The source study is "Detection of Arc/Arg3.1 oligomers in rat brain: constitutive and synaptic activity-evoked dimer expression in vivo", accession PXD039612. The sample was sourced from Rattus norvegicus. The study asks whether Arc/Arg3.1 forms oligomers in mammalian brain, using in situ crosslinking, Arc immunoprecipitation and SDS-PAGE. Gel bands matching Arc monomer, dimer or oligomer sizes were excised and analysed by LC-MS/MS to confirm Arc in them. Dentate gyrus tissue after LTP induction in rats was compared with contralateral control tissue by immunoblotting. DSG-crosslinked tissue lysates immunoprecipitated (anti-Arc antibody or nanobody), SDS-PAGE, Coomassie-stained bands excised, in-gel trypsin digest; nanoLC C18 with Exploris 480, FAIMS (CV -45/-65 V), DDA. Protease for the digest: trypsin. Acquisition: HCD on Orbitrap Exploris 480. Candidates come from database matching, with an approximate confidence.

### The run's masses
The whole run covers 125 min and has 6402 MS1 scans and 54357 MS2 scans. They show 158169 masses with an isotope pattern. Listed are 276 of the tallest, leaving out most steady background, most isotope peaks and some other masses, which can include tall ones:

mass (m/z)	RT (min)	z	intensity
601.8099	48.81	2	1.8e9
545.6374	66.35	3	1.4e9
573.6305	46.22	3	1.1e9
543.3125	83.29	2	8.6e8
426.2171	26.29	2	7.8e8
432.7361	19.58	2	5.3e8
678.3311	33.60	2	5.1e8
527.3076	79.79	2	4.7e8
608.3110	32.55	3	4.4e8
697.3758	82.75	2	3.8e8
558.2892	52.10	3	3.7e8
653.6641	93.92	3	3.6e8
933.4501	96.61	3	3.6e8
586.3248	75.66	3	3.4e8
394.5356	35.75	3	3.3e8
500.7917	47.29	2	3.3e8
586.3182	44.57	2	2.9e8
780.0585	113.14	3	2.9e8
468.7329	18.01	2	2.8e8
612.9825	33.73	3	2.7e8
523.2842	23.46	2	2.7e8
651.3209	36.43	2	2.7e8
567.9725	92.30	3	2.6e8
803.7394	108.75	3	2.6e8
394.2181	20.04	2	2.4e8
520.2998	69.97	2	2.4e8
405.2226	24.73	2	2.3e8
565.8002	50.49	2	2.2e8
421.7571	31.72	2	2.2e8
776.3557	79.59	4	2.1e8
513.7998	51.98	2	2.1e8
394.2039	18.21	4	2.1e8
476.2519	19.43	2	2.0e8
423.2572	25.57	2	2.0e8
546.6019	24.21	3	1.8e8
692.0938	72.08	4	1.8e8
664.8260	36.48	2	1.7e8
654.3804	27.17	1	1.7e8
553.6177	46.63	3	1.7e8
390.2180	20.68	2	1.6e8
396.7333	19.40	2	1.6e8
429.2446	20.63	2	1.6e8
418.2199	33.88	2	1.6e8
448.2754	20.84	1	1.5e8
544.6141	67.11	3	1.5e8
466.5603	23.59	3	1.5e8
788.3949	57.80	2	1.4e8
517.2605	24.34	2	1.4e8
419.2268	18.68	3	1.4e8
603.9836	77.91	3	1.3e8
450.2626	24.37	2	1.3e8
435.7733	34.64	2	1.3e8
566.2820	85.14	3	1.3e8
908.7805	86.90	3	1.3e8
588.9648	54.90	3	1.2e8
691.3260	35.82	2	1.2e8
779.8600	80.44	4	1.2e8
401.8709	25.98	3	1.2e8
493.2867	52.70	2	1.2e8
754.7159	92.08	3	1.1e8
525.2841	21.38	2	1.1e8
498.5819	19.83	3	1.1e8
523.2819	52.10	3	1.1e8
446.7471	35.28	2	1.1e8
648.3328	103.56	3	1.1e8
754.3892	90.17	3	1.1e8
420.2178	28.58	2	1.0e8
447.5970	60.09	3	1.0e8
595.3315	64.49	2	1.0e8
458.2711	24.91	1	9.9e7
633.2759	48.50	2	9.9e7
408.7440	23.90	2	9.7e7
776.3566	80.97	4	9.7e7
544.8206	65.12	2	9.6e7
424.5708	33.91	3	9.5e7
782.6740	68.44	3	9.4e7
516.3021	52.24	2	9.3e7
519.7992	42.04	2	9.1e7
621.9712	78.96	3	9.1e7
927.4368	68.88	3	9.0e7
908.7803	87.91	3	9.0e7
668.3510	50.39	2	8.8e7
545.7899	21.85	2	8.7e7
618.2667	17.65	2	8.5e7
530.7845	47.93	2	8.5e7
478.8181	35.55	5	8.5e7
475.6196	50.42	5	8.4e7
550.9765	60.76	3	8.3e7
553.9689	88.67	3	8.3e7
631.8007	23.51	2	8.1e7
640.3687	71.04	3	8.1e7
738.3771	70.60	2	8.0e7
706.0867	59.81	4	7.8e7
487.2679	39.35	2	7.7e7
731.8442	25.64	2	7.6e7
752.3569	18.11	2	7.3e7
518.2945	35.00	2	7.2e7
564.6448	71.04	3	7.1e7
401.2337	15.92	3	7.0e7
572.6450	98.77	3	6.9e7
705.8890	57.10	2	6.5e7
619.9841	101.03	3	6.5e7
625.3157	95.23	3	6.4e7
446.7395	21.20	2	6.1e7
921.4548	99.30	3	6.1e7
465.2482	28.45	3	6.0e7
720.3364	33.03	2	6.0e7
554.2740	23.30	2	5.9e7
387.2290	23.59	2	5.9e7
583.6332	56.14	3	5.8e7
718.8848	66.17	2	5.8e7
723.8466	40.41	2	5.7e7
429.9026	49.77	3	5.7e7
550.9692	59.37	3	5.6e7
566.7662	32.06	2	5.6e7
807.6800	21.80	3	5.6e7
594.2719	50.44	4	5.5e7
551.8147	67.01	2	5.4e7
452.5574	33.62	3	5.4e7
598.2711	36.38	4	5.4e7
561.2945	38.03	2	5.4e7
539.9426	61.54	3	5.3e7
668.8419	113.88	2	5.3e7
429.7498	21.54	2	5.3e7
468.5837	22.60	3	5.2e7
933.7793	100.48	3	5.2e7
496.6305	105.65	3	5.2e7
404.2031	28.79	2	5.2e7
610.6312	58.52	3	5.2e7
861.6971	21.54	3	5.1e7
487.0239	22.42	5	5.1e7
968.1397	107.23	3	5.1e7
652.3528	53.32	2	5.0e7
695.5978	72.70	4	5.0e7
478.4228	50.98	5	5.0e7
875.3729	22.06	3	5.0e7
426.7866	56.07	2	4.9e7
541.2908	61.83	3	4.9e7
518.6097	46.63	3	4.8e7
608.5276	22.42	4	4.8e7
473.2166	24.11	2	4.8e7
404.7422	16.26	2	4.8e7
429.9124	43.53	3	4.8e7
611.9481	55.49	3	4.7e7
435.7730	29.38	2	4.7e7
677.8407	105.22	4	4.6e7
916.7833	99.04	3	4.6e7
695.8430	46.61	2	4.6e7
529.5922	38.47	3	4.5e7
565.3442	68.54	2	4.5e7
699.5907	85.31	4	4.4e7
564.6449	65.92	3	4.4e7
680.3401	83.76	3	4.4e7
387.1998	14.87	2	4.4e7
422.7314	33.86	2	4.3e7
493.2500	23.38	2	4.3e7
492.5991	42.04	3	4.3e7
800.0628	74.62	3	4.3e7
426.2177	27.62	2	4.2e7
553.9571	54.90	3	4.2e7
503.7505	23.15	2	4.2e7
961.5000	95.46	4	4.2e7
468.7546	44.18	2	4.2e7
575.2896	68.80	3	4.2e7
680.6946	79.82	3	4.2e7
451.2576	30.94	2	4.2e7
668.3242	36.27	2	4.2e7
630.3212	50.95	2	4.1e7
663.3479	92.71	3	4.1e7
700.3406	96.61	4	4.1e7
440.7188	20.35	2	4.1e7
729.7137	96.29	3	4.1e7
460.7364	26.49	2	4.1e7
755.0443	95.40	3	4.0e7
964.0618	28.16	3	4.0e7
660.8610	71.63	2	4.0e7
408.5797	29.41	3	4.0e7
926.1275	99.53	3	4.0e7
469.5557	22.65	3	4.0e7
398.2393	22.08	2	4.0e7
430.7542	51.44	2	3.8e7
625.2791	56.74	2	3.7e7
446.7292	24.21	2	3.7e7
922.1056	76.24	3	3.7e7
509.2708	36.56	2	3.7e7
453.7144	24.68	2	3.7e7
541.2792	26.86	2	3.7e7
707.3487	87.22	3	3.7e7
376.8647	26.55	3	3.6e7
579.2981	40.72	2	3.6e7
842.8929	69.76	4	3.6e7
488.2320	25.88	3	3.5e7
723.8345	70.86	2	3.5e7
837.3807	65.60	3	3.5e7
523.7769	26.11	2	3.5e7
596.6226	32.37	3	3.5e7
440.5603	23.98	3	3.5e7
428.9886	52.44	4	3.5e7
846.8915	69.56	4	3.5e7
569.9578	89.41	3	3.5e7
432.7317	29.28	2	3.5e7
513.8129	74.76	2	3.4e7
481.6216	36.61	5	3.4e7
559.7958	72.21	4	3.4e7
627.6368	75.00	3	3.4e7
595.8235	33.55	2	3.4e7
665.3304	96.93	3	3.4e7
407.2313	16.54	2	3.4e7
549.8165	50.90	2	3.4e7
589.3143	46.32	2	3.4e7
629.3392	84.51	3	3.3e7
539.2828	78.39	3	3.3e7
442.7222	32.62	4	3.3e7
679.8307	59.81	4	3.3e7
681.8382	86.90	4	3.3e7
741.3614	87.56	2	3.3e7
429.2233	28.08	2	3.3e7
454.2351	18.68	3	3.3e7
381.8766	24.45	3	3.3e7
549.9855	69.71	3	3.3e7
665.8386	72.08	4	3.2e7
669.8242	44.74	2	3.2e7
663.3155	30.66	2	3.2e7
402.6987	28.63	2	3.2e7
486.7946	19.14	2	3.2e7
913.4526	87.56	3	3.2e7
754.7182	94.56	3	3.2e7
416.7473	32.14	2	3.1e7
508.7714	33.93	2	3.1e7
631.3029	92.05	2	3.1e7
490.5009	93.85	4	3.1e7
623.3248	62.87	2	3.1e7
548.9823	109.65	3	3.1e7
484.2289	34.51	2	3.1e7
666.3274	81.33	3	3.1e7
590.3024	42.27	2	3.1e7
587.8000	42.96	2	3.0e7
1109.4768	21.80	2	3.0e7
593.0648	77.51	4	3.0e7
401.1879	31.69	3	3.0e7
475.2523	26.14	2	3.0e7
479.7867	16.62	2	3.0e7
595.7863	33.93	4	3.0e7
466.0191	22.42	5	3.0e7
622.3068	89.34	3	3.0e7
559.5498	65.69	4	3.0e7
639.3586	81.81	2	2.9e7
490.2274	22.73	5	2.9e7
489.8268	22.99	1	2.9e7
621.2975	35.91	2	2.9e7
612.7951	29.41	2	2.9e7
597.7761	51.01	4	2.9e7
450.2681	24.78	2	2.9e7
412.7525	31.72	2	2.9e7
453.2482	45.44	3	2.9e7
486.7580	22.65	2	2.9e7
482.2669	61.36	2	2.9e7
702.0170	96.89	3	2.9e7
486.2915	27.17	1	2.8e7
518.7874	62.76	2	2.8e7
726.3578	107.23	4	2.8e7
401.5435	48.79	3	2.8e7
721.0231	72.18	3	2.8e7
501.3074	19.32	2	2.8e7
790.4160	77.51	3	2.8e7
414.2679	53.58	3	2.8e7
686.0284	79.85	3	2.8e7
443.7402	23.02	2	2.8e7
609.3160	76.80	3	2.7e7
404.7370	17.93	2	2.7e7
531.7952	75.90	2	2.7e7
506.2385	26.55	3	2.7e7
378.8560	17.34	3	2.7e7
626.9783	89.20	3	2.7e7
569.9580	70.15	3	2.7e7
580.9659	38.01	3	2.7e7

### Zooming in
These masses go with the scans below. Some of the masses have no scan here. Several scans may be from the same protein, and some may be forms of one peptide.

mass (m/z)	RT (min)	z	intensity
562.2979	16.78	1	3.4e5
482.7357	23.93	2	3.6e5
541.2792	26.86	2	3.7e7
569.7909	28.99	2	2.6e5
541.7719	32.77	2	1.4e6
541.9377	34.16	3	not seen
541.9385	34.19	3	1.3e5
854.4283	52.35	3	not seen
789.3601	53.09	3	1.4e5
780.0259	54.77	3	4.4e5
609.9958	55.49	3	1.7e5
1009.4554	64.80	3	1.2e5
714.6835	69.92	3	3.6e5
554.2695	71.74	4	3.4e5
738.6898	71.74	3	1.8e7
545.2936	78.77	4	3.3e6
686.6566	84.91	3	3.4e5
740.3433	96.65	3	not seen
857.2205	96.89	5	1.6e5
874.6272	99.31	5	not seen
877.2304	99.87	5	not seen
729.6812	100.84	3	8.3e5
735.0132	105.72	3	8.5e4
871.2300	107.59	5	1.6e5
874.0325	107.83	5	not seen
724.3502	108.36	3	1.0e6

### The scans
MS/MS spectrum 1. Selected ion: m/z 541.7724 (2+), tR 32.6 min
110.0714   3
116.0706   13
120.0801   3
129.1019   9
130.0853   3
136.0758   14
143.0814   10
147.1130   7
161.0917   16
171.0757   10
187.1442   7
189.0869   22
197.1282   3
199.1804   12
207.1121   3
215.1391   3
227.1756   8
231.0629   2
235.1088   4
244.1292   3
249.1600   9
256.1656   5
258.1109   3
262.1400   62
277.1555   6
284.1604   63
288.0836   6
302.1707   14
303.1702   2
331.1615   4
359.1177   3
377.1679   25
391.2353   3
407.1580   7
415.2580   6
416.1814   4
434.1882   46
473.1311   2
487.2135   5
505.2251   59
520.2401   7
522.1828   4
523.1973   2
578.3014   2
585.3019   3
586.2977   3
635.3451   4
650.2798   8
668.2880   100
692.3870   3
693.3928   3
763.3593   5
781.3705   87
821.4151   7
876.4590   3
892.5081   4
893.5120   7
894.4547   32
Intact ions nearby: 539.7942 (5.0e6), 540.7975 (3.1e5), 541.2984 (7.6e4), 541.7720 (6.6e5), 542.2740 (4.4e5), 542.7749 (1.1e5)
Ions assigned: 147.1130 -> y1 +K | 262.1400 -> y2 +D | 377.1679 -> y3 +N[Deamidated] | 434.1882 -> y4 +G | 505.2251 -> y5 +A | 668.2880 -> y6 +Y | 781.3705 -> y7 +L | 894.4547 -> y8 +I | 189.0869 -> b2 +ST | 302.1707 -> b3 +I | 415.2580 -> b4 +L | 129.1019 -> y1-H2O | 130.0853 -> y1-NH3 | 244.1292 -> y2-H2O | 416.1814 -> y4-H2O | 487.2135 -> y5-H2O | 650.2798 -> y6-H2O | 763.3593 -> y7-H2O | 171.0757 -> b2-H2O | 284.1604 -> b3-H2O | 161.0917 -> a2 | 187.1442 -> TI-CO internal | 197.1282 -> TI-H2O internal | 199.1804 -> IL-CO internal | 207.1121 -> YA-CO internal | 215.1391 -> TI internal | 227.1756 -> IL internal | 231.0629 -> N[Deamidated]D internal | 235.1088 -> YA internal | 249.1600 -> LY-CO internal | 277.1555 -> LY internal | 288.0836 -> GN[Deamidated]D internal | 359.1177 -> AGN[Deamidated]D internal | 407.1580 -> YAGN[Deamidated] internal | 136.0758 -> immonium Y
Candidates, best first:
1. STILYAGN[Deamidated]DK (99%)
Source protein: Opioid-binding protein/cell adhesion molecule (Opcml, P32736) (or a close relative)

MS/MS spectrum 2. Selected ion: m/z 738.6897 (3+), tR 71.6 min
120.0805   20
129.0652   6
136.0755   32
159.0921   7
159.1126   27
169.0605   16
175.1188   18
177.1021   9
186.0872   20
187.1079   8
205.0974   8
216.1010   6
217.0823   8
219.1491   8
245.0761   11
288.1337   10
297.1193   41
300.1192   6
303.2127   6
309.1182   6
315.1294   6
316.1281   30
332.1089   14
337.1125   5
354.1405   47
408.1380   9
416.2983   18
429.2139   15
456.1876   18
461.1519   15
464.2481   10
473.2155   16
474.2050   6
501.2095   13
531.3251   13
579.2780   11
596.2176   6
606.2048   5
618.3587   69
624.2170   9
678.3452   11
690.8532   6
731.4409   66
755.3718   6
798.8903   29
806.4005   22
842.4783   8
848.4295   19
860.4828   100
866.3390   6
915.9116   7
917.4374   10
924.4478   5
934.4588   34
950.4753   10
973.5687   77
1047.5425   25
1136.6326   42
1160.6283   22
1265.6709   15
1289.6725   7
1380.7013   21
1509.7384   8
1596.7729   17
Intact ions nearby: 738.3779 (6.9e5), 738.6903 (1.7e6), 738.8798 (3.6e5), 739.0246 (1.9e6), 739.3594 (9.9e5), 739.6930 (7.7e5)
Ions assigned: 175.1188 -> y1 +R | 303.2127 -> y2 +K | 416.2983 -> y3 +I | 531.3251 -> y4 +D | 618.3587 -> y5 +S | 731.4409 -> y6 +I | 860.4828 -> y7 +E | 973.5687 -> y8 +L | 1136.6326 -> y9 +Y | 1265.6709 -> y10 +E | 1380.7013 -> y11 +D | 690.8532 -> y11++ | 1509.7384 -> y12 +E | 755.3718 -> y12++ | 1596.7729 -> y13 +S | 798.8903 -> y13++ | 848.4295 -> y14++ +V | 950.4753 -> y16++ +GF | 315.1294 -> b3 +EGQ | 842.4783 -> y7-H2O | 169.0605 -> b2-H2O | 297.1193 -> b3-H2O | 354.1405 -> b4-H2O | 501.2095 -> b5-H2O | 159.1126 -> VS-CO internal | 177.1021 -> GF-CO internal | 186.0872 -> GQ internal | 187.1079 -> VS internal | 205.0974 -> GF internal | 217.0823 -> SE internal | 245.0761 -> ED internal | 332.1089 -> SED internal | 408.1380 -> DEY internal | 461.1519 -> SEDE internal | 120.0805 -> immonium F | 136.0755 -> immonium Y
Candidates, best first:
1. EGQGFVSEDEYLEISDIKR (99%)
Source protein: Opioid-binding protein/cell adhesion molecule (Opcml, P32736)
Apparently also in the isolation window: WELLQQVDTSTR [z=2] - 316.1281 -> b2 | 429.2139 -> b3 | 464.2481 -> y4 | 678.3452 -> y6 | 806.4005 -> y7 | 934.4588 -> y8 | 1047.5425 -> y9 | 1160.6283 -> y10 | 1289.6725 -> y11

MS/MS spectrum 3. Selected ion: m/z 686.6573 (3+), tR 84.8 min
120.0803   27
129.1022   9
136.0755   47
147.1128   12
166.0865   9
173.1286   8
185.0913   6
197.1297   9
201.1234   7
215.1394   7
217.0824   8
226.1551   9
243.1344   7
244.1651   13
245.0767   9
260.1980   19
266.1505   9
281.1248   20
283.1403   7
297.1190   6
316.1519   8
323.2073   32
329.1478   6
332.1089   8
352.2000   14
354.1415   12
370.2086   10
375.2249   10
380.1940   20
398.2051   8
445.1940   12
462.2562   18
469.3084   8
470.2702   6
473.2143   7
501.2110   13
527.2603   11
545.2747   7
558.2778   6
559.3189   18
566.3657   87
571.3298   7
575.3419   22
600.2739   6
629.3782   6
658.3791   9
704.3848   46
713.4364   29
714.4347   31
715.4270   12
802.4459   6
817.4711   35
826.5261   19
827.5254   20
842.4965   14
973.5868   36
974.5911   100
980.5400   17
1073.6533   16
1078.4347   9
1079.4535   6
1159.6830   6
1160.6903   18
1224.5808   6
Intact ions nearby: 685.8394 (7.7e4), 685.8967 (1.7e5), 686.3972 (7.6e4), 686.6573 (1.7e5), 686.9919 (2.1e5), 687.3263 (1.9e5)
Compared with scan 2, this peptide measures about 156.10 Da lighter. Shifted by that mass: scan 2's y2 to 147.1128 (y1 here), y3 to 260.1980 (y2 here), y4 to 375.2249 (y3 here), y5 to 462.2562 (y4 here), y6 to 575.3419 (y5 here).
Ions assigned: 147.1128 -> y1 +K | 260.1980 -> y2 +I | 375.2249 -> y3 +D | 462.2562 -> y4 +S | 575.3419 -> y5 +I | 704.3848 -> y6 +E | 817.4711 -> y7 +L | 980.5400 -> y8 +Y | 1078.4347 -> b10 | 129.1022 -> y1-H2O | 297.1190 -> b3-H2O | 354.1415 -> b4-H2O | 501.2110 -> b5-H2O | 600.2739 -> b6-H2O | 316.1519 -> VSE internal | 332.1089 -> SED internal | 445.1940 -> EISD internal | 120.0803 -> immonium F | 136.0755 -> immonium Y
Candidates, best first:
1. EGQGFVSEDEYLEISDIK (99%)
Source protein: Opioid-binding protein/cell adhesion molecule (Opcml, P32736)

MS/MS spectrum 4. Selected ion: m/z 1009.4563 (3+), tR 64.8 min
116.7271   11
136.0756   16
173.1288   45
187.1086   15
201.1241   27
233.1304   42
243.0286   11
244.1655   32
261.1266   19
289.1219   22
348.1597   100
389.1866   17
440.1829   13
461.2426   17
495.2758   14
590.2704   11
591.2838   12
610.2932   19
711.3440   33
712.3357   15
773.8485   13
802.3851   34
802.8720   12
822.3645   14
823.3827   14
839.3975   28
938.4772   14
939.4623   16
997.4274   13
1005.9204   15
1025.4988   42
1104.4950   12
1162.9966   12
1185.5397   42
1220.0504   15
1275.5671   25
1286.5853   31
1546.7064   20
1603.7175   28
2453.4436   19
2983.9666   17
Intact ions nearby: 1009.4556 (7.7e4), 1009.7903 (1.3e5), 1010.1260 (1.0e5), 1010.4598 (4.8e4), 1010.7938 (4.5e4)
Ions assigned: 244.1655 -> y2 +PK | 495.2758 -> y4 +NH | 610.2932 -> y5 +D | 711.3440 -> y6 +T | 839.3975 -> y7 +Q | 938.4772 -> y8 +V | 1025.4988 -> y9 +S | 1185.5397 -> y10 +C[Carbamidomethyl] | 1286.5853 -> y11 +T | 1546.7064 -> y13 +PY | 773.8485 -> y13++ | 1603.7175 -> y14 +G | 1005.9204 -> y17++ +YDE | 201.1241 -> b2 +SI | 348.1597 -> b3 +M[Oxidation] | 461.2426 -> b4 +I | 822.3645 -> y7-NH3 | 997.4274 -> y17-NH3++ | 173.1288 -> a2 | 187.1086 -> SV internal | 233.1304 -> IM[Oxidation]-CO internal | 261.1266 -> IM[Oxidation] internal | 389.1866 -> M[Oxidation]IQ internal | 136.0756 -> immonium Y
Candidates, best first:
1. SIM[Oxidation]IQNVDVYDEGPYTC[Carbamidomethyl]SVQTDNHPK (99%)
Source protein: Opioid-binding protein/cell adhesion molecule (Opcml, P32736)

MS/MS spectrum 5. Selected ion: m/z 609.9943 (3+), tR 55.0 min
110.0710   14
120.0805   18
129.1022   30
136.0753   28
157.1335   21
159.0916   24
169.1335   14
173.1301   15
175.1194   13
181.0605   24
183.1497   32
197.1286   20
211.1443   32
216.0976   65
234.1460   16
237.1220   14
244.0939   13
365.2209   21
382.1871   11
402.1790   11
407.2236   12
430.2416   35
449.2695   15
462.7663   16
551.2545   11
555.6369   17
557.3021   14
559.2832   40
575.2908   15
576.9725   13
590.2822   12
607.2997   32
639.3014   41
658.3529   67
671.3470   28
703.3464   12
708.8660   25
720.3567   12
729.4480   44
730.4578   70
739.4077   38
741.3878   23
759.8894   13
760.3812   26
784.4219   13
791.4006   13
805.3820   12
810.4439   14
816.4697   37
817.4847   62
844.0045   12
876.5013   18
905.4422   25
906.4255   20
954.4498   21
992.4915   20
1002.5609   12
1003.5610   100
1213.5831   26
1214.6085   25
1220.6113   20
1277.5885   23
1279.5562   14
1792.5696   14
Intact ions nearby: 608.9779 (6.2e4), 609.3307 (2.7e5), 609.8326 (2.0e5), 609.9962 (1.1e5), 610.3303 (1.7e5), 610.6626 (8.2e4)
Ions assigned: 175.1194 -> y1 +R | 430.2416 -> y4 +ASP | 559.2832 -> y5 +E | 658.3529 -> y6 +V | 805.3820 -> y7 +M[Oxidation] | 1277.5885 -> y11 | 639.3014 -> y11++ | 703.3464 -> y12++ +K | 759.8894 -> y13++ +L | 576.9725 -> y15+++ +PI | 197.1286 -> b2 +VP | 741.3878 -> y7-CH4SO | 1213.5831 -> y11-CH4SO | 607.2997 -> y11-CH4SO++ | 671.3470 -> y12-CH4SO++ | 169.1335 -> a2
Candidates, best first:
1. VPILKPM[Oxidation]DLM[Oxidation]VEASPR (99%)
Source protein: Serine/threonine-protein phosphatase 2A 55 kDa regulatory subunit B delta isoform (Ppp2r2d, P56932)

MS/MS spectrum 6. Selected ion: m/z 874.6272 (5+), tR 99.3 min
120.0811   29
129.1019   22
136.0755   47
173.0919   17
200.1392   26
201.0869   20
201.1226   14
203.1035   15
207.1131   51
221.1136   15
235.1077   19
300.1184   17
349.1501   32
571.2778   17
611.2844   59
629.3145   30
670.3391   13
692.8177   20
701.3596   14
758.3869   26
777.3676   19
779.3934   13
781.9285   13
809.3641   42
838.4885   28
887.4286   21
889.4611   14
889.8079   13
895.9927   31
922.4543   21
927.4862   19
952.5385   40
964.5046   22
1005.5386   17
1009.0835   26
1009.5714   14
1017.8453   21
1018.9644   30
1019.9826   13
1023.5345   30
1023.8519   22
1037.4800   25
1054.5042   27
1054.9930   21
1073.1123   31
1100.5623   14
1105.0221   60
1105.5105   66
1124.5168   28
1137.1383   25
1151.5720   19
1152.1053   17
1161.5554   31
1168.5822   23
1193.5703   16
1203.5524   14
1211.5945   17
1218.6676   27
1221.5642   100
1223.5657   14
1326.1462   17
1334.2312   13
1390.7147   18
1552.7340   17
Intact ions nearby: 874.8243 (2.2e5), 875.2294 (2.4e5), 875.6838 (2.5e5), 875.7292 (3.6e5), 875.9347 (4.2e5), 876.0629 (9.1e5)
Ions assigned: 571.2778 -> y5 | 670.3391 -> y6 +V | 1552.7340 -> y13 | 1018.9644 -> y17++ | 1054.5042 -> y18++ +A | 1105.0221 -> y19++ +T | 1161.5554 -> y20++ +I | 1326.1462 -> y23++ +TEV | 235.1077 -> b2 +SF | 349.1501 -> b3 +N | 1151.5720 -> b30+++ | 129.1019 -> y1-H2O | 207.1131 -> a2 | 120.0811 -> immonium F | 136.0755 -> immonium Y
Candidates, best first:
1. SFNIVDIKPANM[Oxidation]EELTEVITAAEFHPHQC[Carbamidomethyl]NVFVYSSSK as its M+1 isotope (85%)
Source protein: Serine/threonine-protein phosphatase 2A 55 kDa regulatory subunit B delta isoform (Ppp2r2d, P56932)

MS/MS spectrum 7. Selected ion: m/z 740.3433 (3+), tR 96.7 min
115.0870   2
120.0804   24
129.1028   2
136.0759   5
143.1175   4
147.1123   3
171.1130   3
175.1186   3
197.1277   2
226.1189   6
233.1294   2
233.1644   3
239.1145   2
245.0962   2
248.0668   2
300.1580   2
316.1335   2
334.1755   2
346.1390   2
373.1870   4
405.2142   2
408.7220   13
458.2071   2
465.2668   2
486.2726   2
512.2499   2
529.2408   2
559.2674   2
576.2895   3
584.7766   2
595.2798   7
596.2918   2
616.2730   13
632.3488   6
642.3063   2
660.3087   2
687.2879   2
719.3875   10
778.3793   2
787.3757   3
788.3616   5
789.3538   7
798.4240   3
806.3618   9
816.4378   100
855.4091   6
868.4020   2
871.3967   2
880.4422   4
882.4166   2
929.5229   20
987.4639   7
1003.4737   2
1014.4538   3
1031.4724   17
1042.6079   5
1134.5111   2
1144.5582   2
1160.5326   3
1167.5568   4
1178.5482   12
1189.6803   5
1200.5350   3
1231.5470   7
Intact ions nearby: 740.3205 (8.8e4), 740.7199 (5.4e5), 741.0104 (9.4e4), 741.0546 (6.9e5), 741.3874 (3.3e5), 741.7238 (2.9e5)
Ions assigned: 147.1123 -> y1 +K | 512.2499 -> y3 +W[Dioxidation]F | 787.3757 -> y5 +FQ | 987.4639 -> y7 +AE | 1134.5111 -> y8 +M[Oxidation] | 1231.5470 -> y9 +P | 616.2730 -> y9++ | 171.1130 -> b2 +GI | 660.3087 -> b6 | 129.1028 -> y1-H2O | 871.3967 -> b9-H2O | 143.1175 -> a2 | 120.0804 -> immonium F
Candidates, best first:
1. GILSC[Carbamidomethyl]EASAVPM[Oxidation]AEFQW[Dioxidation]FK (40%)
Source protein: Opioid-binding protein/cell adhesion molecule (Opcml, P32736), if the peptide is right

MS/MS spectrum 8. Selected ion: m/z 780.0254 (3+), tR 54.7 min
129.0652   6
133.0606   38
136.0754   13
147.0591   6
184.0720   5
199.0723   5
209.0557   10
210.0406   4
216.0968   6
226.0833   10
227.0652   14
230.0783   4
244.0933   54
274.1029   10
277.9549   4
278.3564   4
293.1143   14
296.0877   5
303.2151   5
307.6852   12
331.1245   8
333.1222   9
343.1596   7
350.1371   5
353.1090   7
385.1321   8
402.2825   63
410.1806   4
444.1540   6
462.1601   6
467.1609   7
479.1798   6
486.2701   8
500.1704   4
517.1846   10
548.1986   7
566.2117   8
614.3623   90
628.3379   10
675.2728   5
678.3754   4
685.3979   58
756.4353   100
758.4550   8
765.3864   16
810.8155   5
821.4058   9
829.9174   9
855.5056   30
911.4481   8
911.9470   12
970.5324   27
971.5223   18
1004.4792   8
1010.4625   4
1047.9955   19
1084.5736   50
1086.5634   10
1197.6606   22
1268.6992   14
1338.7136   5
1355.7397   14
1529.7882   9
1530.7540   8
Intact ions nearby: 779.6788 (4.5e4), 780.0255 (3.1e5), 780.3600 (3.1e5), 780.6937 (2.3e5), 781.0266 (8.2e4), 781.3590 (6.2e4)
Ions assigned: 303.2151 -> y2 +RK | 402.2825 -> y3 +V | 614.3623 -> y5 +PD | 307.6852 -> y5++ | 685.3979 -> y6 +A | 756.4353 -> y7 +A | 855.5056 -> y8 +V | 970.5324 -> y9 +D | 1084.5736 -> y10 +N | 1197.6606 -> y11 +L | 1268.6992 -> y12 +A | 1355.7397 -> y13 +S | 678.3754 -> y13++ | 1529.7882 -> y14 +C[Propionamide] | 765.3864 -> y14++ | 829.9174 -> y15++ +E | 911.4481 -> y16++ +Y | 1004.4792 -> y18++ +GE | 1047.9955 -> y19++ +S | 244.0933 -> b2 +DQ | 331.1245 -> b3 +S | 517.1846 -> b5 +GE | 1338.7136 -> y13-NH3 | 821.4058 -> y15-NH3++ | 226.0833 -> b2-H2O | 227.0652 -> b2-NH3 | 500.1704 -> b5-NH3 | 216.0968 -> a2 | 230.0783 -> ND internal | 274.1029 -> SGE internal | 293.1143 -> EY internal | 333.1222 -> C[Propionamide]SA internal | 343.1596 -> LND internal | 350.1371 -> GEY internal | 467.1609 -> YEC[Propionamide] internal | 479.1798 -> GEYE internal | 136.0754 -> immonium Y | 911.9470 -> y16++ iso1
Candidates, best first:
1. DQSGEYEC[Propionamide]SALNDVAAPDVRK (90%)
Source protein: Opioid-binding protein/cell adhesion molecule (Opcml, P32736)

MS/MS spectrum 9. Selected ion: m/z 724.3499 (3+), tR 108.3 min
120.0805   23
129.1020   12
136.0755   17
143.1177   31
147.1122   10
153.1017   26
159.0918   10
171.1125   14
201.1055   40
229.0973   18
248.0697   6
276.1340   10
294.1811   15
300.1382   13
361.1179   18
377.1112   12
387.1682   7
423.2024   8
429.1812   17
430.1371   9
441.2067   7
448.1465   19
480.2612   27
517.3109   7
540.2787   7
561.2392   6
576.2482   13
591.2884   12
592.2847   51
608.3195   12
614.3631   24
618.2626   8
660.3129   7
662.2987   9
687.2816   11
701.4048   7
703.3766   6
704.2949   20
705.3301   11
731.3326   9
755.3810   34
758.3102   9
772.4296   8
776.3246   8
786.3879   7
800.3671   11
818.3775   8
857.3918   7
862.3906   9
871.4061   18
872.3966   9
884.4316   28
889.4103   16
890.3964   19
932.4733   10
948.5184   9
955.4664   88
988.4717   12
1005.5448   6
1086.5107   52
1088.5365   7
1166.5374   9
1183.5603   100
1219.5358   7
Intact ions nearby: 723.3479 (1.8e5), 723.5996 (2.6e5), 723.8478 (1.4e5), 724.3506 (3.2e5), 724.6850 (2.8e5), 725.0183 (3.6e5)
Ions assigned: 147.1122 -> y1 +K | 294.1811 -> y2 +F | 480.2612 -> y3 +W | 608.3195 -> y4 +Q | 755.3810 -> y5 +F | 884.4316 -> y6 +E | 955.4664 -> y7 +A | 1086.5107 -> y8 +M | 1183.5603 -> y9 +P | 592.2847 -> y9++ | 171.1125 -> b2 +GI | 731.3326 -> b7 | 818.3775 -> b8 +S | 889.4103 -> b9 +A | 988.4717 -> b10 +V | 129.1020 -> y1-H2O | 591.2884 -> y4-NH3 | 1166.5374 -> y9-NH3 | 153.1017 -> b2-H2O | 800.3671 -> b8-H2O | 871.4061 -> b9-H2O | 143.1177 -> a2 | 248.0697 -> SC[Carbamidomethyl] internal | 276.1340 -> FQ internal | 300.1382 -> PMA internal | 361.1179 -> C[Carbamidomethyl]EA internal | 377.1112 -> SC[Carbamidomethyl]E internal | 429.1812 -> PMAE internal | 448.1465 -> SC[Carbamidomethyl]EA internal | 576.2482 -> PMAEF internal | 120.0805 -> immonium F | 159.0918 -> immonium W
Candidates, best first:
1. GILSC[Carbamidomethyl]EASAVPMAEFQWFK (99%)
Source protein: Opioid-binding protein/cell adhesion molecule (Opcml, P32736)

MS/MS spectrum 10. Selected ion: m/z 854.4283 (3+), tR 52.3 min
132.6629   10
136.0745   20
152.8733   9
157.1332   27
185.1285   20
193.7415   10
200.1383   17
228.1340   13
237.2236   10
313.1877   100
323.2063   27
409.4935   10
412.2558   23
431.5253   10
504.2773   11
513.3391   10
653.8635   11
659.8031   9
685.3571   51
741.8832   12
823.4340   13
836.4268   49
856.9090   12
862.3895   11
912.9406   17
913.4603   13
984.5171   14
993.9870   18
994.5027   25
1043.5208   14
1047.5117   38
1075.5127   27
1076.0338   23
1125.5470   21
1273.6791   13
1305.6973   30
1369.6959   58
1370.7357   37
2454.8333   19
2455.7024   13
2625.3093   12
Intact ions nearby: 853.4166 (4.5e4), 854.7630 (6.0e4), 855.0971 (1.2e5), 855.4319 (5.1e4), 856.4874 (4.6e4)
Ions assigned: 504.2773 -> y5 | 1047.5117 -> y10 | 685.3571 -> y13++ +PPK | 993.9870 -> y18++ | 1075.5127 -> y19++ +Y | 185.1285 -> b2 +AI | 313.1877 -> b3 +Q | 412.2558 -> b4 +V | 1043.5208 -> y19-CH4SO++ | 157.1332 -> a2 | 200.1383 -> QV-CO internal | 228.1340 -> QV internal | 323.2063 -> PPK internal | 136.0745 -> immonium Y
Candidates, best first:
1. AIQVYYNPDQPPKPGM[Oxidation]IEGATQK (90%)
Source protein: Fibrinogen gamma chain (Fgg, P02680)

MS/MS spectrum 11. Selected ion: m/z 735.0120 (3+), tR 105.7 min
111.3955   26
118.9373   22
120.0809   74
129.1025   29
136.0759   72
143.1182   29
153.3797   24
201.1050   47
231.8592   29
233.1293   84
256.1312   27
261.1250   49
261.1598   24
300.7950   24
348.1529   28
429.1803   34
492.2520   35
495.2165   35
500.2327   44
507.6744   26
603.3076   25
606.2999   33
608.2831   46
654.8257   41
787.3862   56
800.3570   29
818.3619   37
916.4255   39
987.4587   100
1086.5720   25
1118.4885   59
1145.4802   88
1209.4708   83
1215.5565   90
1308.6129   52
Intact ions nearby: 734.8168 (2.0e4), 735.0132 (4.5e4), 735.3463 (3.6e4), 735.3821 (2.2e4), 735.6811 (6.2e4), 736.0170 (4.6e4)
Ions assigned: 787.3862 -> y5 | 916.4255 -> y6 +E | 987.4587 -> y7 +A | 1118.4885 -> y8 +M | 1215.5565 -> y9 +P | 608.2831 -> y9++ | 818.3619 -> b8 | 129.1025 -> y1-H2O | 495.2165 -> y3-NH3 | 800.3570 -> b8-H2O | 143.1182 -> a2 | 429.1803 -> PMAE internal | 120.0809 -> immonium F
Candidates, best first:
1. GILSC[Carbamidomethyl]EASAVPMAEFQW[Dioxidation]FK (35%)
Source protein: Opioid-binding protein/cell adhesion molecule (Opcml, P32736), if the peptide is right

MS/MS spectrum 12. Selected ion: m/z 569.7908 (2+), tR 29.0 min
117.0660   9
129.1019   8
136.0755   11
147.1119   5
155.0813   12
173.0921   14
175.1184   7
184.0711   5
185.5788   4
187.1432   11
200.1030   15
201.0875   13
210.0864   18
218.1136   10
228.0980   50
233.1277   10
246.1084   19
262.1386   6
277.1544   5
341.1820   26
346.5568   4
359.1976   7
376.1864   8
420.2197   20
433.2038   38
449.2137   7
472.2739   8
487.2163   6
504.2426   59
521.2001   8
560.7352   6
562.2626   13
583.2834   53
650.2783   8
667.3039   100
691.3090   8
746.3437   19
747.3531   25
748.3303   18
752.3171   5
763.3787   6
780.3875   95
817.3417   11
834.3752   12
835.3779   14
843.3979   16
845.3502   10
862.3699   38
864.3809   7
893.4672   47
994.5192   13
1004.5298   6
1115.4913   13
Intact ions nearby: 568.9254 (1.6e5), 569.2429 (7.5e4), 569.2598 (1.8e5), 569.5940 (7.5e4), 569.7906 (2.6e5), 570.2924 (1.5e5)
Against scan 1, the neutral mass is about 56.04 Da heavier. The peaks in common include scan 1's y1 and y2. Shifted by that mass: scan 1's y3 to 433.2038 (y4 here).
Ions assigned: 147.1119 -> y1 +K | 262.1386 -> y2 +D | 376.1864 -> y3 +N | 433.2038 -> y4 +G | 504.2426 -> y5 +A | 667.3039 -> y6 +Y | 780.3875 -> y7 +L | 893.4672 -> y8 +I | 994.5192 -> y9 +T | 246.1084 -> b2 +[Carbamidomethyl]-ST | 359.1976 -> b3 +I | 472.2739 -> b4 +L | 129.1019 -> y1-H2O | 487.2163 -> y5-NH3 | 650.2783 -> y6-NH3 | 228.0980 -> b2-H2O | 341.1820 -> b3-H2O | 117.0660 -> a1 | 218.1136 -> a2 | 277.1544 -> LY internal | 136.0755 -> immonium Y
Candidates, best first:
1. [Carbamidomethyl]-STILYAGNDK (85%)
Source protein: Opioid-binding protein/cell adhesion molecule (Opcml, P32736) (or a close relative)

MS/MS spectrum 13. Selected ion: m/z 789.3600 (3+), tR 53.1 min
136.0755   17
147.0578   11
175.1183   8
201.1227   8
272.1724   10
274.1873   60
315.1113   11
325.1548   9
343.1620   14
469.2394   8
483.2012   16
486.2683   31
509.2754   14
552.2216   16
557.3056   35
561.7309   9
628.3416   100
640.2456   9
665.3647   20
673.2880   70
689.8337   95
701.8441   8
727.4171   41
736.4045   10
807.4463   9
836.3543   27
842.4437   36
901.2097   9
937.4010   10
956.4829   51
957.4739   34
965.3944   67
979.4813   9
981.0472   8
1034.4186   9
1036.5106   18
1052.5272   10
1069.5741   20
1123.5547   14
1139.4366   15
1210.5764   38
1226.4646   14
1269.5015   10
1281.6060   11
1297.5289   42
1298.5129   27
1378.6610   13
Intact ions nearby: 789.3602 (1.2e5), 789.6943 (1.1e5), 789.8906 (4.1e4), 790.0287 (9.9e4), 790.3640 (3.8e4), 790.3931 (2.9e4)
Ions assigned: 175.1183 -> y1 +R | 274.1873 -> y2 +V | 486.2683 -> y4 +PD | 557.3056 -> y5 +A | 628.3416 -> y6 +A | 727.4171 -> y7 +V | 842.4437 -> y8 +D | 956.4829 -> y9 +N | 1069.5741 -> y10 +L | 673.2880 -> b6 | 836.3543 -> b7 +Y | 965.3944 -> b8 +E | 483.2012 -> b8++ | 1139.4366 -> b9 +C[Propionamide] | 1226.4646 -> b10 +S | 1297.5289 -> b11 +A | 469.2394 -> y4-NH3 | 1052.5272 -> y10-NH3 | 1123.5547 -> y11-NH3 | 640.2456 -> b11-H2O++ | 937.4010 -> a8 | 343.1620 -> LND internal | 136.0755 -> immonium Y
Candidates, best first:
1. RDQSGEYEC[Propionamide]SALNDVAAPDVR (90%)
Source protein: Opioid-binding protein/cell adhesion molecule (Opcml, P32736)

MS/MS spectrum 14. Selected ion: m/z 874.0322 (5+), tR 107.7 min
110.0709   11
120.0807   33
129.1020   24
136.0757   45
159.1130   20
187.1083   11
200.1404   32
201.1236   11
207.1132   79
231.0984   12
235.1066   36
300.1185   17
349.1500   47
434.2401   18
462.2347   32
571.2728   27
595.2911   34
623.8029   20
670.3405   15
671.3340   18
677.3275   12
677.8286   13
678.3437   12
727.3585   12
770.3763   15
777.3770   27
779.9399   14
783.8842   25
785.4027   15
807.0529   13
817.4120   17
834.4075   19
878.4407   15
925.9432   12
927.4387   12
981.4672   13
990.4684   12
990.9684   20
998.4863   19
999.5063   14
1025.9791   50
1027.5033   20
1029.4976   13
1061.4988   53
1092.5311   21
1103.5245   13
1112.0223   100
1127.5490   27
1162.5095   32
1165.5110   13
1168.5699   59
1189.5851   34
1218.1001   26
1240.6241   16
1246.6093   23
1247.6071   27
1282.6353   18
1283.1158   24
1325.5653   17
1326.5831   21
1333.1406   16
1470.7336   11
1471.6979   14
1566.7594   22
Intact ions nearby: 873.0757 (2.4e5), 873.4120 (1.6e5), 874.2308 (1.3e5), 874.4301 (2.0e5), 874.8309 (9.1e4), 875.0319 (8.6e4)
Ions assigned: 571.2728 -> y5 | 670.3405 -> y6 +V | 817.4120 -> y7 +F | 1566.7594 -> y13 | 783.8842 -> y13++ | 925.9432 -> y15++ +FH | 990.4684 -> y16++ +E | 1025.9791 -> y17++ +A | 1061.4988 -> y18++ +A | 1112.0223 -> y19++ +T | 1168.5699 -> y20++ +I | 1218.1001 -> y21++ +V | 1282.6353 -> y22++ +E | 1333.1406 -> y23++ +T | 235.1066 -> b2 +SF | 349.1500 -> b3 +N | 462.2347 -> b4 +I | 129.1020 -> y1-H2O | 981.4672 -> y16-H2O++ | 1103.5245 -> y19-NH3++ | 207.1132 -> a2 | 434.2401 -> a4 | 231.0984 -> TE internal | 110.0709 -> immonium H | 120.0807 -> immonium F | 136.0757 -> immonium Y | 990.9684 -> y16++ iso1
Candidates, best first:
1. SFNIVDIKPANMEELTEVITAAEFHPHQC[Propionamide]NVFVYSSSK (35%)
Source protein: Serine/threonine-protein phosphatase 2A 55 kDa regulatory subunit B delta isoform (Ppp2r2d, P56932), if the peptide is right

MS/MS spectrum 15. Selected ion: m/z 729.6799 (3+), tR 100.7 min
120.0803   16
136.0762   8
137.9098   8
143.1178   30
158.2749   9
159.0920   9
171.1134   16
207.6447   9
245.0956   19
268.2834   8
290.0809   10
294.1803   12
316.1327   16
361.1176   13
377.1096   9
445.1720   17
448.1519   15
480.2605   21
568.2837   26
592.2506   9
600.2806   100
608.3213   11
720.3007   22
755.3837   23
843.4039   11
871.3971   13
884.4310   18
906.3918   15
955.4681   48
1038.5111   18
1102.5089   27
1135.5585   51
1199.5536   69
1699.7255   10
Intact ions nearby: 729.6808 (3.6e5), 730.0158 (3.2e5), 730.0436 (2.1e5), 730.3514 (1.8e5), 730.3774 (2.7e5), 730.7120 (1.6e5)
Relative to scan 9, this peptide measures about 15.99 Da heavier. The peaks in common include scan 9's b2, y2, y3, y4, y5, y6 and y7. Moved by the same mass, divided by the ion's charge: scan 9's y8 to 1102.5089, y9 to 1199.5536, y9++ to 600.2806.
Ions assigned: 294.1803 -> y2 +FK | 480.2605 -> y3 +W | 608.3213 -> y4 +Q | 755.3837 -> y5 +F | 884.4310 -> y6 +E | 955.4681 -> y7 +A | 1102.5089 -> y8 +M[Oxidation] | 1199.5536 -> y9 +P | 600.2806 -> y9++ | 171.1134 -> b2 +GI | 1038.5111 -> y8-CH4SO | 1135.5585 -> y9-CH4SO | 568.2837 -> y9-CH4SO++ | 871.3971 -> b9-H2O | 143.1178 -> a2 | 245.0956 -> PM[Oxidation] internal | 290.0809 -> C[Carbamidomethyl]E internal | 316.1327 -> PM[Oxidation]A internal | 361.1176 -> C[Carbamidomethyl]EA internal | 377.1096 -> SC[Carbamidomethyl]E internal | 445.1720 -> PM[Oxidation]AE internal | 448.1519 -> SC[Carbamidomethyl]EA internal | 720.3007 -> PM[Oxidation]AEFQ internal | 120.0803 -> immonium F | 159.0920 -> immonium W
Candidates, best first:
1. GILSC[Carbamidomethyl]EASAVPM[Oxidation]AEFQWFK (99%)
Source protein: Opioid-binding protein/cell adhesion molecule (Opcml, P32736)

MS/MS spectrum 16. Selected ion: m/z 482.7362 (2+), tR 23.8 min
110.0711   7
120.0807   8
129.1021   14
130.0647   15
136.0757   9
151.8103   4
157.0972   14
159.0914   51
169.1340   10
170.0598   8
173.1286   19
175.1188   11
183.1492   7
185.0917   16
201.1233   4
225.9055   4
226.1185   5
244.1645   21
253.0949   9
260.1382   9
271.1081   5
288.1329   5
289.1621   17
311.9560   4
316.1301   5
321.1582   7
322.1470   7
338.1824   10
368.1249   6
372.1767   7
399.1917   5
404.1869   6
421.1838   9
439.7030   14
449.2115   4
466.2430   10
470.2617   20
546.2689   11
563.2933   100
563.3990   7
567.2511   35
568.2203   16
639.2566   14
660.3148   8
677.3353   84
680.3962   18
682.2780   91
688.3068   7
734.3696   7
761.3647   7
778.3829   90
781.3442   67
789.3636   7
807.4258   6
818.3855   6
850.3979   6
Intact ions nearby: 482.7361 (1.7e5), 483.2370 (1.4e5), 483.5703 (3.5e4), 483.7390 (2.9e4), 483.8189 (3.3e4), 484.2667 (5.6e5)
Ions assigned: 175.1188 -> y1 +R | 338.1824 -> y2 +Y | 466.2430 -> y3 +Q | 563.2933 -> y4 +P | 677.3353 -> y5 +N | 778.3829 -> y6 +T | 288.1329 -> b2 +WT | 321.1582 -> y2-NH3 | 449.2115 -> y3-NH3 | 546.2689 -> y4-NH3 | 660.3148 -> y5-NH3 | 761.3647 -> y6-NH3 | 260.1382 -> a2 | 226.1185 -> PQ internal | 136.0757 -> immonium Y | 159.0914 -> immonium W
Candidates, best first:
1. WTNPQYR (99%)
Source protein: Phosphatidylserine lipase ABHD16A (Abhd16a, Q6MG55) (or a close relative)

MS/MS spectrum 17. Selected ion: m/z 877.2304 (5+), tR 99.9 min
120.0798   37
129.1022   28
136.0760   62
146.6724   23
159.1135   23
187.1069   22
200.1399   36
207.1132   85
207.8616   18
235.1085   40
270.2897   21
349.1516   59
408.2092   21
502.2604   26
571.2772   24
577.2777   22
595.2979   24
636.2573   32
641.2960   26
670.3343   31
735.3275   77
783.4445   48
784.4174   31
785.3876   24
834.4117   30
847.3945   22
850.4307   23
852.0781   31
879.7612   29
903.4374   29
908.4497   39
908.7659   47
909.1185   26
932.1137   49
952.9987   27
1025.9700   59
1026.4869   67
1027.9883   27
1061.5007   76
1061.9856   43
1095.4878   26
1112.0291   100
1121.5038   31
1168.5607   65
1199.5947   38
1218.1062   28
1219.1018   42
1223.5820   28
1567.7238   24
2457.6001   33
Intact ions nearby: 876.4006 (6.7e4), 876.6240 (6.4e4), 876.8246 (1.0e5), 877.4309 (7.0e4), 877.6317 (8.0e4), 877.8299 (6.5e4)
Ions assigned: 408.2092 -> y4 | 571.2772 -> y5 +Y | 670.3343 -> y6 +V | 1025.9700 -> y17++ | 1061.5007 -> y18++ +A | 1112.0291 -> y19++ +T | 1168.5607 -> y20++ +I | 1218.1062 -> y21++ +V | 235.1085 -> b2 +SF | 349.1516 -> b3 +N | 129.1022 -> y1-H2O | 850.4307 -> b15-H2O++ | 207.1132 -> a2 | 120.0798 -> immonium F | 136.0760 -> immonium Y
Candidates, best first:
1. SFNIVDIKPANM[Oxidation]EELTEVITAAE[Methyl]FHPHQC[Carbamidomethyl]NVFVYSSSK (35%)
Source protein: Serine/threonine-protein phosphatase 2A 55 kDa regulatory subunit B delta isoform (Ppp2r2d, P56932), if the peptide is right

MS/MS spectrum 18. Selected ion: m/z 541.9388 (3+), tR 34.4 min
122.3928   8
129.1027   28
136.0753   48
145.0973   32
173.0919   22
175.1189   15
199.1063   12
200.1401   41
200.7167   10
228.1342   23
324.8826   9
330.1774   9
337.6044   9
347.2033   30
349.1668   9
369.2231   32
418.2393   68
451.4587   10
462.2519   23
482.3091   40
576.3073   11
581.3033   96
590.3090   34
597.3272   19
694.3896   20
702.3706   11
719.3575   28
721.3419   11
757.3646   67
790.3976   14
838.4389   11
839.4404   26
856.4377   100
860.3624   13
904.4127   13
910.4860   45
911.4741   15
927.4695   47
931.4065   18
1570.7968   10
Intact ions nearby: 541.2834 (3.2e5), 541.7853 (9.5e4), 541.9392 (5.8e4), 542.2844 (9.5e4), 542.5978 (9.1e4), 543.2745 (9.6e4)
Ions assigned: 175.1189 -> y1 +R | 349.1668 -> y2 +C[Propionamide] | 462.2519 -> y3 +L | 590.3090 -> y4 +Q | 719.3575 -> y5 +E | 790.3976 -> y6 +A | 904.4127 -> y7 +N | 702.3706 -> b6-H2O
Candidates, best first:
1. QHLNLNNAEQLC[Propionamide]R (40%)
Source protein: Phosphatidylserine lipase ABHD16A (Abhd16a, Q6MG55), if the peptide is right

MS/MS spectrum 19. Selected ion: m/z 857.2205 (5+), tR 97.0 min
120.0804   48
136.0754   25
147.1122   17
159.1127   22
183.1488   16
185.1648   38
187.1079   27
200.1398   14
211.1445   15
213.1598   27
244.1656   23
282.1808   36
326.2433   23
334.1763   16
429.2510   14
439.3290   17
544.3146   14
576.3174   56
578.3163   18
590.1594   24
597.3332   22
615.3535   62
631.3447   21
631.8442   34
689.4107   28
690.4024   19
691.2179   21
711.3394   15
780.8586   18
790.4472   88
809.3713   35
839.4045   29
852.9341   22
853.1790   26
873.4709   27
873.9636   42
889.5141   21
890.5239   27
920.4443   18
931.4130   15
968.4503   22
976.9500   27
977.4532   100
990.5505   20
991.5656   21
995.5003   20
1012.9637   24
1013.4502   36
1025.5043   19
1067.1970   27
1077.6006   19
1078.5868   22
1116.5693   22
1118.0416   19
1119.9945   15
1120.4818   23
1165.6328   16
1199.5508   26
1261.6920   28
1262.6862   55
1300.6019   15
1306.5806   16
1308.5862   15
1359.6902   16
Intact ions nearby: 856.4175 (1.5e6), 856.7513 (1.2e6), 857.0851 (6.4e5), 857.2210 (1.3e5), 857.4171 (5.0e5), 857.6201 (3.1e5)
Ions assigned: 147.1122 -> y1 +K | 244.1656 -> y2 +P | 711.3394 -> y6 | 839.4045 -> y7 +Q | 1025.5043 -> y9 +SV | 1199.5508 -> y10 +C[Propionamide] | 1300.6019 -> y11 +T | 780.8586 -> y13++ +PY | 809.3713 -> y14++ +G | 931.4130 -> y16++ +DE | 1119.9945 -> y19++ +DVY | 213.1598 -> b2 +VI | 326.2433 -> b3 +I | 439.3290 -> b4 +L | 920.4443 -> y8-H2O | 185.1648 -> a2 | 136.0754 -> immonium Y
Candidates, best first:
1. VIILVNTPTQYSIM[Oxidation]IQNVDVYDEGPYTC[Propionamide]SVQTDNHPK (40%)
Source protein: Opioid-binding protein/cell adhesion molecule (Opcml, P32736), if the peptide is right

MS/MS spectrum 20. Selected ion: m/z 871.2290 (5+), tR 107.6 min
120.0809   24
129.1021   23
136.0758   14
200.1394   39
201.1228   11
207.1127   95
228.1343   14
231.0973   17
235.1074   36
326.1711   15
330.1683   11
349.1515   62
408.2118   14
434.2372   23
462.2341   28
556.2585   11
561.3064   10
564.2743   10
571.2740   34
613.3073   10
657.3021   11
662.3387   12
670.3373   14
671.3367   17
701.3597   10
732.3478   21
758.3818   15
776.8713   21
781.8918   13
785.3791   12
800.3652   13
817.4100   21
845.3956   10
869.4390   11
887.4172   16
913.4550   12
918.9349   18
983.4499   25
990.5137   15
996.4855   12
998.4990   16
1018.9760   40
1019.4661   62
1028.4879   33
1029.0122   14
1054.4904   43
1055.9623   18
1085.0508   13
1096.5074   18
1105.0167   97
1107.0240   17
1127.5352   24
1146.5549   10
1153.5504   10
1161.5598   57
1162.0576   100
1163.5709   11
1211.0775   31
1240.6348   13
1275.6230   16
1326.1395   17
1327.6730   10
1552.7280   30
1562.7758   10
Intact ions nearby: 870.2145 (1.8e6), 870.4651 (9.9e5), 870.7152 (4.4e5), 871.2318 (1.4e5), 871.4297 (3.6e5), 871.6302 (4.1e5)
Ions assigned: 408.2118 -> y4 | 571.2740 -> y5 +Y | 670.3373 -> y6 +V | 817.4100 -> y7 +F | 1552.7280 -> y13 | 776.8713 -> y13++ | 845.3956 -> y14++ +H | 918.9349 -> y15++ +F | 983.4499 -> y16++ +E | 1018.9760 -> y17++ +A | 1054.4904 -> y18++ +A | 1105.0167 -> y19++ +T | 1161.5598 -> y20++ +I | 1211.0775 -> y21++ +V | 1275.6230 -> y22++ +E | 1326.1395 -> y23++ +T | 235.1074 -> b2 +SF | 349.1515 -> b3 +N | 462.2341 -> b4 +I | 561.3064 -> b5 +V | 129.1021 -> y1-H2O | 1096.5074 -> y19-NH3++ | 207.1127 -> a2 | 200.1394 -> NI-CO internal | 228.1343 -> NI internal | 231.0973 -> TE internal | 330.1683 -> TEV internal | 120.0809 -> immonium F | 136.0758 -> immonium Y | 1162.0576 -> y20++ iso1
Candidates, best first:
1. SFNIVDIKPANMEELTEVITAAEFHPHQC[Carbamidomethyl]NVFVYSSSK (99%)
Source protein: Serine/threonine-protein phosphatase 2A 55 kDa regulatory subunit B delta isoform (Ppp2r2d, P56932)

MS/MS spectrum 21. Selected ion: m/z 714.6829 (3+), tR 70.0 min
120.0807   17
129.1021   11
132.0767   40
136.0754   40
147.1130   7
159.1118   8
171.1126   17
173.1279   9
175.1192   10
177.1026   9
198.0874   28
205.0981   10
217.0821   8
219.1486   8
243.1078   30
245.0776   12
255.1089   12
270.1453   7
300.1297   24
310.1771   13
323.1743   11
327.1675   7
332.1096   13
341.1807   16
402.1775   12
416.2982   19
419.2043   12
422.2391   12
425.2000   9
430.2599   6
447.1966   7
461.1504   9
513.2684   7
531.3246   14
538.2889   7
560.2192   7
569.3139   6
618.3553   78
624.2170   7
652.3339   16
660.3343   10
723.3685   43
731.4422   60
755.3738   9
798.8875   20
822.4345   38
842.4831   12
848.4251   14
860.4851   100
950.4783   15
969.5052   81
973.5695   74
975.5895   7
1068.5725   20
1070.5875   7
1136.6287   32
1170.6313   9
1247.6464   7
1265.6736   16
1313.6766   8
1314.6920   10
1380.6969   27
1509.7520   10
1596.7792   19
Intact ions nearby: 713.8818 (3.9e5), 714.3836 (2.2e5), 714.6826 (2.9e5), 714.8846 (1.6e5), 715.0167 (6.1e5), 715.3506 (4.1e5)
Compared with scan 2, the neutral mass is about 72.02 Da lighter. Shared peaks include that scan's y10, y11, y12, y12++, y13, y13++, y14++ and y16++. Moved by the same mass: that scan's b3 to 243.1078 (b2 here).
Ions assigned: 175.1192 -> y1 +R | 416.2982 -> y3 +IK | 531.3246 -> y4 +D | 618.3553 -> y5 +S | 731.4422 -> y6 +I | 860.4851 -> y7 +E | 973.5695 -> y8 +L | 1136.6287 -> y9 +Y | 1265.6736 -> y10 +E | 1380.6969 -> y11 +D | 1509.7520 -> y12 +E | 755.3738 -> y12++ | 1596.7792 -> y13 +S | 798.8875 -> y13++ | 848.4251 -> y14++ +V | 950.4783 -> y16++ +GF | 243.1078 -> b2 +[Carbamidomethyl]-GQ | 300.1297 -> b3 +G | 447.1966 -> b4 +F | 842.4831 -> y7-H2O | 1247.6464 -> y10-H2O | 419.2043 -> a4 | 177.1026 -> GF-CO internal | 205.0981 -> GF internal | 217.0821 -> SE internal | 245.0776 -> ED internal | 332.1096 -> SED internal | 461.1504 -> SEDE internal | 120.0807 -> immonium F | 136.0754 -> immonium Y
Candidates, best first:
1. [Carbamidomethyl]-GQGFVSEDEYLEISDIKR (70%)
Source protein: Opioid-binding protein/cell adhesion molecule (Opcml, P32736), if the peptide is right

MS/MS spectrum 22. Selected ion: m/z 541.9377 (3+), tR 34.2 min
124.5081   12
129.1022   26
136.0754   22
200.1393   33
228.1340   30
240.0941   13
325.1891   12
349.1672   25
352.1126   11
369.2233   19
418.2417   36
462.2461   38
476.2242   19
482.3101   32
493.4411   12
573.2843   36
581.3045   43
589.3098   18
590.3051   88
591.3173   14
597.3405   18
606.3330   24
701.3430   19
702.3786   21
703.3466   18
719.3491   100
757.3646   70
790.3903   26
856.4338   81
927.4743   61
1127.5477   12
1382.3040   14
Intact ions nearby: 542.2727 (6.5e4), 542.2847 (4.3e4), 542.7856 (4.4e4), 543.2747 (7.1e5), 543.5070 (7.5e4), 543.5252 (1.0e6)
Ions assigned: 349.1672 -> y2 +C[Carbamidomethyl]R[Methyl] | 462.2461 -> y3 +L | 590.3051 -> y4 +Q | 719.3491 -> y5 +E | 790.3903 -> y6 +A | 606.3330 -> b5 | 573.2843 -> y4-NH3 | 701.3430 -> y5-H2O | 476.2242 -> b4-NH3 | 589.3098 -> b5-NH3 | 703.3466 -> b6-NH3 | 200.1393 -> LN-CO internal | 228.1340 -> LN internal
Candidates, best first:
1. QHLNLNNAEQLC[Carbamidomethyl]R[Methyl] (90%)
Source protein: Phosphatidylserine lipase ABHD16A (Abhd16a, Q6MG55)

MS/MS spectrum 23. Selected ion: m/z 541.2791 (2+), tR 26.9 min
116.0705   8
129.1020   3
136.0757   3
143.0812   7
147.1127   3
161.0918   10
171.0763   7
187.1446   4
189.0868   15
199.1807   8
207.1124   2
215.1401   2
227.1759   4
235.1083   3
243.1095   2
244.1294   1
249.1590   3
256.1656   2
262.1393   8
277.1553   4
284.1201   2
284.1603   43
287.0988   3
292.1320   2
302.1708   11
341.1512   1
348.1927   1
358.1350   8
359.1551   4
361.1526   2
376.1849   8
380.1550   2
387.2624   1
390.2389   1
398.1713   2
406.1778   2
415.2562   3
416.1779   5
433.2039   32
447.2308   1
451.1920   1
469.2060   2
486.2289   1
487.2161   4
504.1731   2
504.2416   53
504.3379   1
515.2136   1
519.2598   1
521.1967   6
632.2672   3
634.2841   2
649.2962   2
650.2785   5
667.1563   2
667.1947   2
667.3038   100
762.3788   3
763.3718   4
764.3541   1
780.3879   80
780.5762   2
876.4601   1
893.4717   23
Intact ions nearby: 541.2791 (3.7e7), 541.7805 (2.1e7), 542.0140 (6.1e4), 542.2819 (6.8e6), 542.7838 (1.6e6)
Relative to scan 12, this peptide measures about 57.02 Da lighter. The peaks in common include scan 12's y1, y2, y3, y4, y5, y6, y7 and y8. Moved by the same mass: scan 12's b2 to 189.0868, b3 to 302.1708, b4 to 415.2562.
Ions assigned: 147.1127 -> y1 +K | 262.1393 -> y2 +D | 376.1849 -> y3 +N | 433.2039 -> y4 +G | 504.2416 -> y5 +A | 667.3038 -> y6 +Y | 780.3879 -> y7 +L | 893.4717 -> y8 +I | 189.0868 -> b2 +ST | 302.1708 -> b3 +I | 415.2562 -> b4 +L | 129.1020 -> y1-H2O | 244.1294 -> y2-H2O | 359.1551 -> y3-NH3 | 416.1779 -> y4-NH3 | 486.2289 -> y5-H2O | 487.2161 -> y5-NH3 | 649.2962 -> y6-H2O | 650.2785 -> y6-NH3 | 762.3788 -> y7-H2O | 171.0763 -> b2-H2O | 284.1603 -> b3-H2O | 161.0918 -> a2 | 387.2624 -> a4 | 187.1446 -> TI-CO internal | 199.1807 -> IL-CO internal | 207.1124 -> YA-CO internal | 215.1401 -> TI internal | 227.1759 -> IL internal | 235.1083 -> YA internal | 243.1095 -> AGN internal | 249.1590 -> LY-CO internal | 277.1553 -> LY internal | 287.0988 -> GND internal | 348.1927 -> LYA internal | 358.1350 -> AGND internal | 390.2389 -> ILY internal | 136.0757 -> immonium Y
Candidates, best first:
1. STILYAGNDK (99%)
Source protein: Opioid-binding protein/cell adhesion molecule (Opcml, P32736) (or a close relative)

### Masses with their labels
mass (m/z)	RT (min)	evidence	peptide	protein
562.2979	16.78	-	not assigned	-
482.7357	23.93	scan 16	WTNPQYR	Abhd16a (or a close relative)
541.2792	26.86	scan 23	STILYAGNDK	Opcml (or a close relative)
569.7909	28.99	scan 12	[Carbamidomethyl]-STILYAGNDK	Opcml (or a close relative)
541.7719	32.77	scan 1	STILYAGN[Deamidated]DK	Opcml (or a close relative)
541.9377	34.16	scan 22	QHLNLNNAEQLC[Carbamidomethyl]R[Methyl]	Abhd16a
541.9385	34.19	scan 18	QHLNLNNAEQLC[Propionamide]R (only a guess)	Abhd16a, if the peptide is right
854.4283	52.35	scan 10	AIQVYYNPDQPPKPGM[Oxidation]IEGATQK	Fgg
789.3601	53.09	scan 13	RDQSGEYEC[Propionamide]SALNDVAAPDVR	Opcml
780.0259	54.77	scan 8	DQSGEYEC[Propionamide]SALNDVAAPDVRK	Opcml
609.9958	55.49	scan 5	VPILKPM[Oxidation]DLM[Oxidation]VEASPR	Ppp2r2d
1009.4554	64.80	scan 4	SIM[Oxidation]IQNVDVYDEGPYTC[Carbamidomethyl]SVQTDNHPK	Opcml
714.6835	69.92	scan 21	[Carbamidomethyl]-GQGFVSEDEYLEISDIKR (uncertain)	Opcml, if the peptide is right
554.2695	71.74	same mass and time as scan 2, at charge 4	EGQGFVSEDEYLEISDIKR	Opcml
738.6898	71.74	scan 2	EGQGFVSEDEYLEISDIKR	Opcml
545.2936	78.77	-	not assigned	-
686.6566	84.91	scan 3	EGQGFVSEDEYLEISDIK	Opcml
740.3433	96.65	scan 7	GILSC[Carbamidomethyl]EASAVPM[Oxidation]AEFQW[Dioxidation]FK (only a guess)	Opcml, if the peptide is right
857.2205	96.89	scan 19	VIILVNTPTQYSIM[Oxidation]IQNVDVYDEGPYTC[Propionamide]SVQTDNHPK (only a guess)	Opcml, if the peptide is right
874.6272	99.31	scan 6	SFNIVDIKPANM[Oxidation]EELTEVITAAEFHPHQC[Carbamidomethyl]NVFVYSSSK as its M+1 isotope	Ppp2r2d
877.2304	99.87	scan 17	SFNIVDIKPANM[Oxidation]EELTEVITAAE[Methyl]FHPHQC[Carbamidomethyl]NVFVYSSSK (only a guess)	Ppp2r2d, if the peptide is right
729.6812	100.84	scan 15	GILSC[Carbamidomethyl]EASAVPM[Oxidation]AEFQWFK	Opcml
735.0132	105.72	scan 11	GILSC[Carbamidomethyl]EASAVPMAEFQW[Dioxidation]FK (only a guess)	Opcml, if the peptide is right
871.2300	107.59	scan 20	SFNIVDIKPANMEELTEVITAAEFHPHQC[Carbamidomethyl]NVFVYSSSK	Ppp2r2d
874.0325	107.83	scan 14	SFNIVDIKPANMEELTEVITAAEFHPHQC[Propionamide]NVFVYSSSK (only a guess)	Ppp2r2d, if the peptide is right
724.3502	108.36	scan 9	GILSC[Carbamidomethyl]EASAVPMAEFQWFK	Opcml

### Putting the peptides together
- Scans 1, 2, 3, 4, 8, 9, 12, 13, 15 and 23: 7 peptides of Opioid-binding protein/cell adhesion molecule (Opcml, P32736). These scans cover residues 72-81, 99-124, 176-215 and 240-258 of its 345 residues. 1 of the peptides could also come from a close relative. Scans 7, 11, 19 and 21 may belong here too.
- Scans 5, 6 and 20: 2 peptides of Serine/threonine-protein phosphatase 2A 55 kDa regulatory subunit B delta isoform (Ppp2r2d, P56932). These scans cover residues 160-175 and 217-254 of its 453 residues. Scans 14 and 17 may belong here too.
- Scans 16 and 22: 2 peptides of Phosphatidylserine lipase ABHD16A (Abhd16a, Q6MG55). These scans cover residues 119-125 and 405-417 of its 558 residues. 1 of the peptides could also come from a close relative. Scan 18 may belong here too.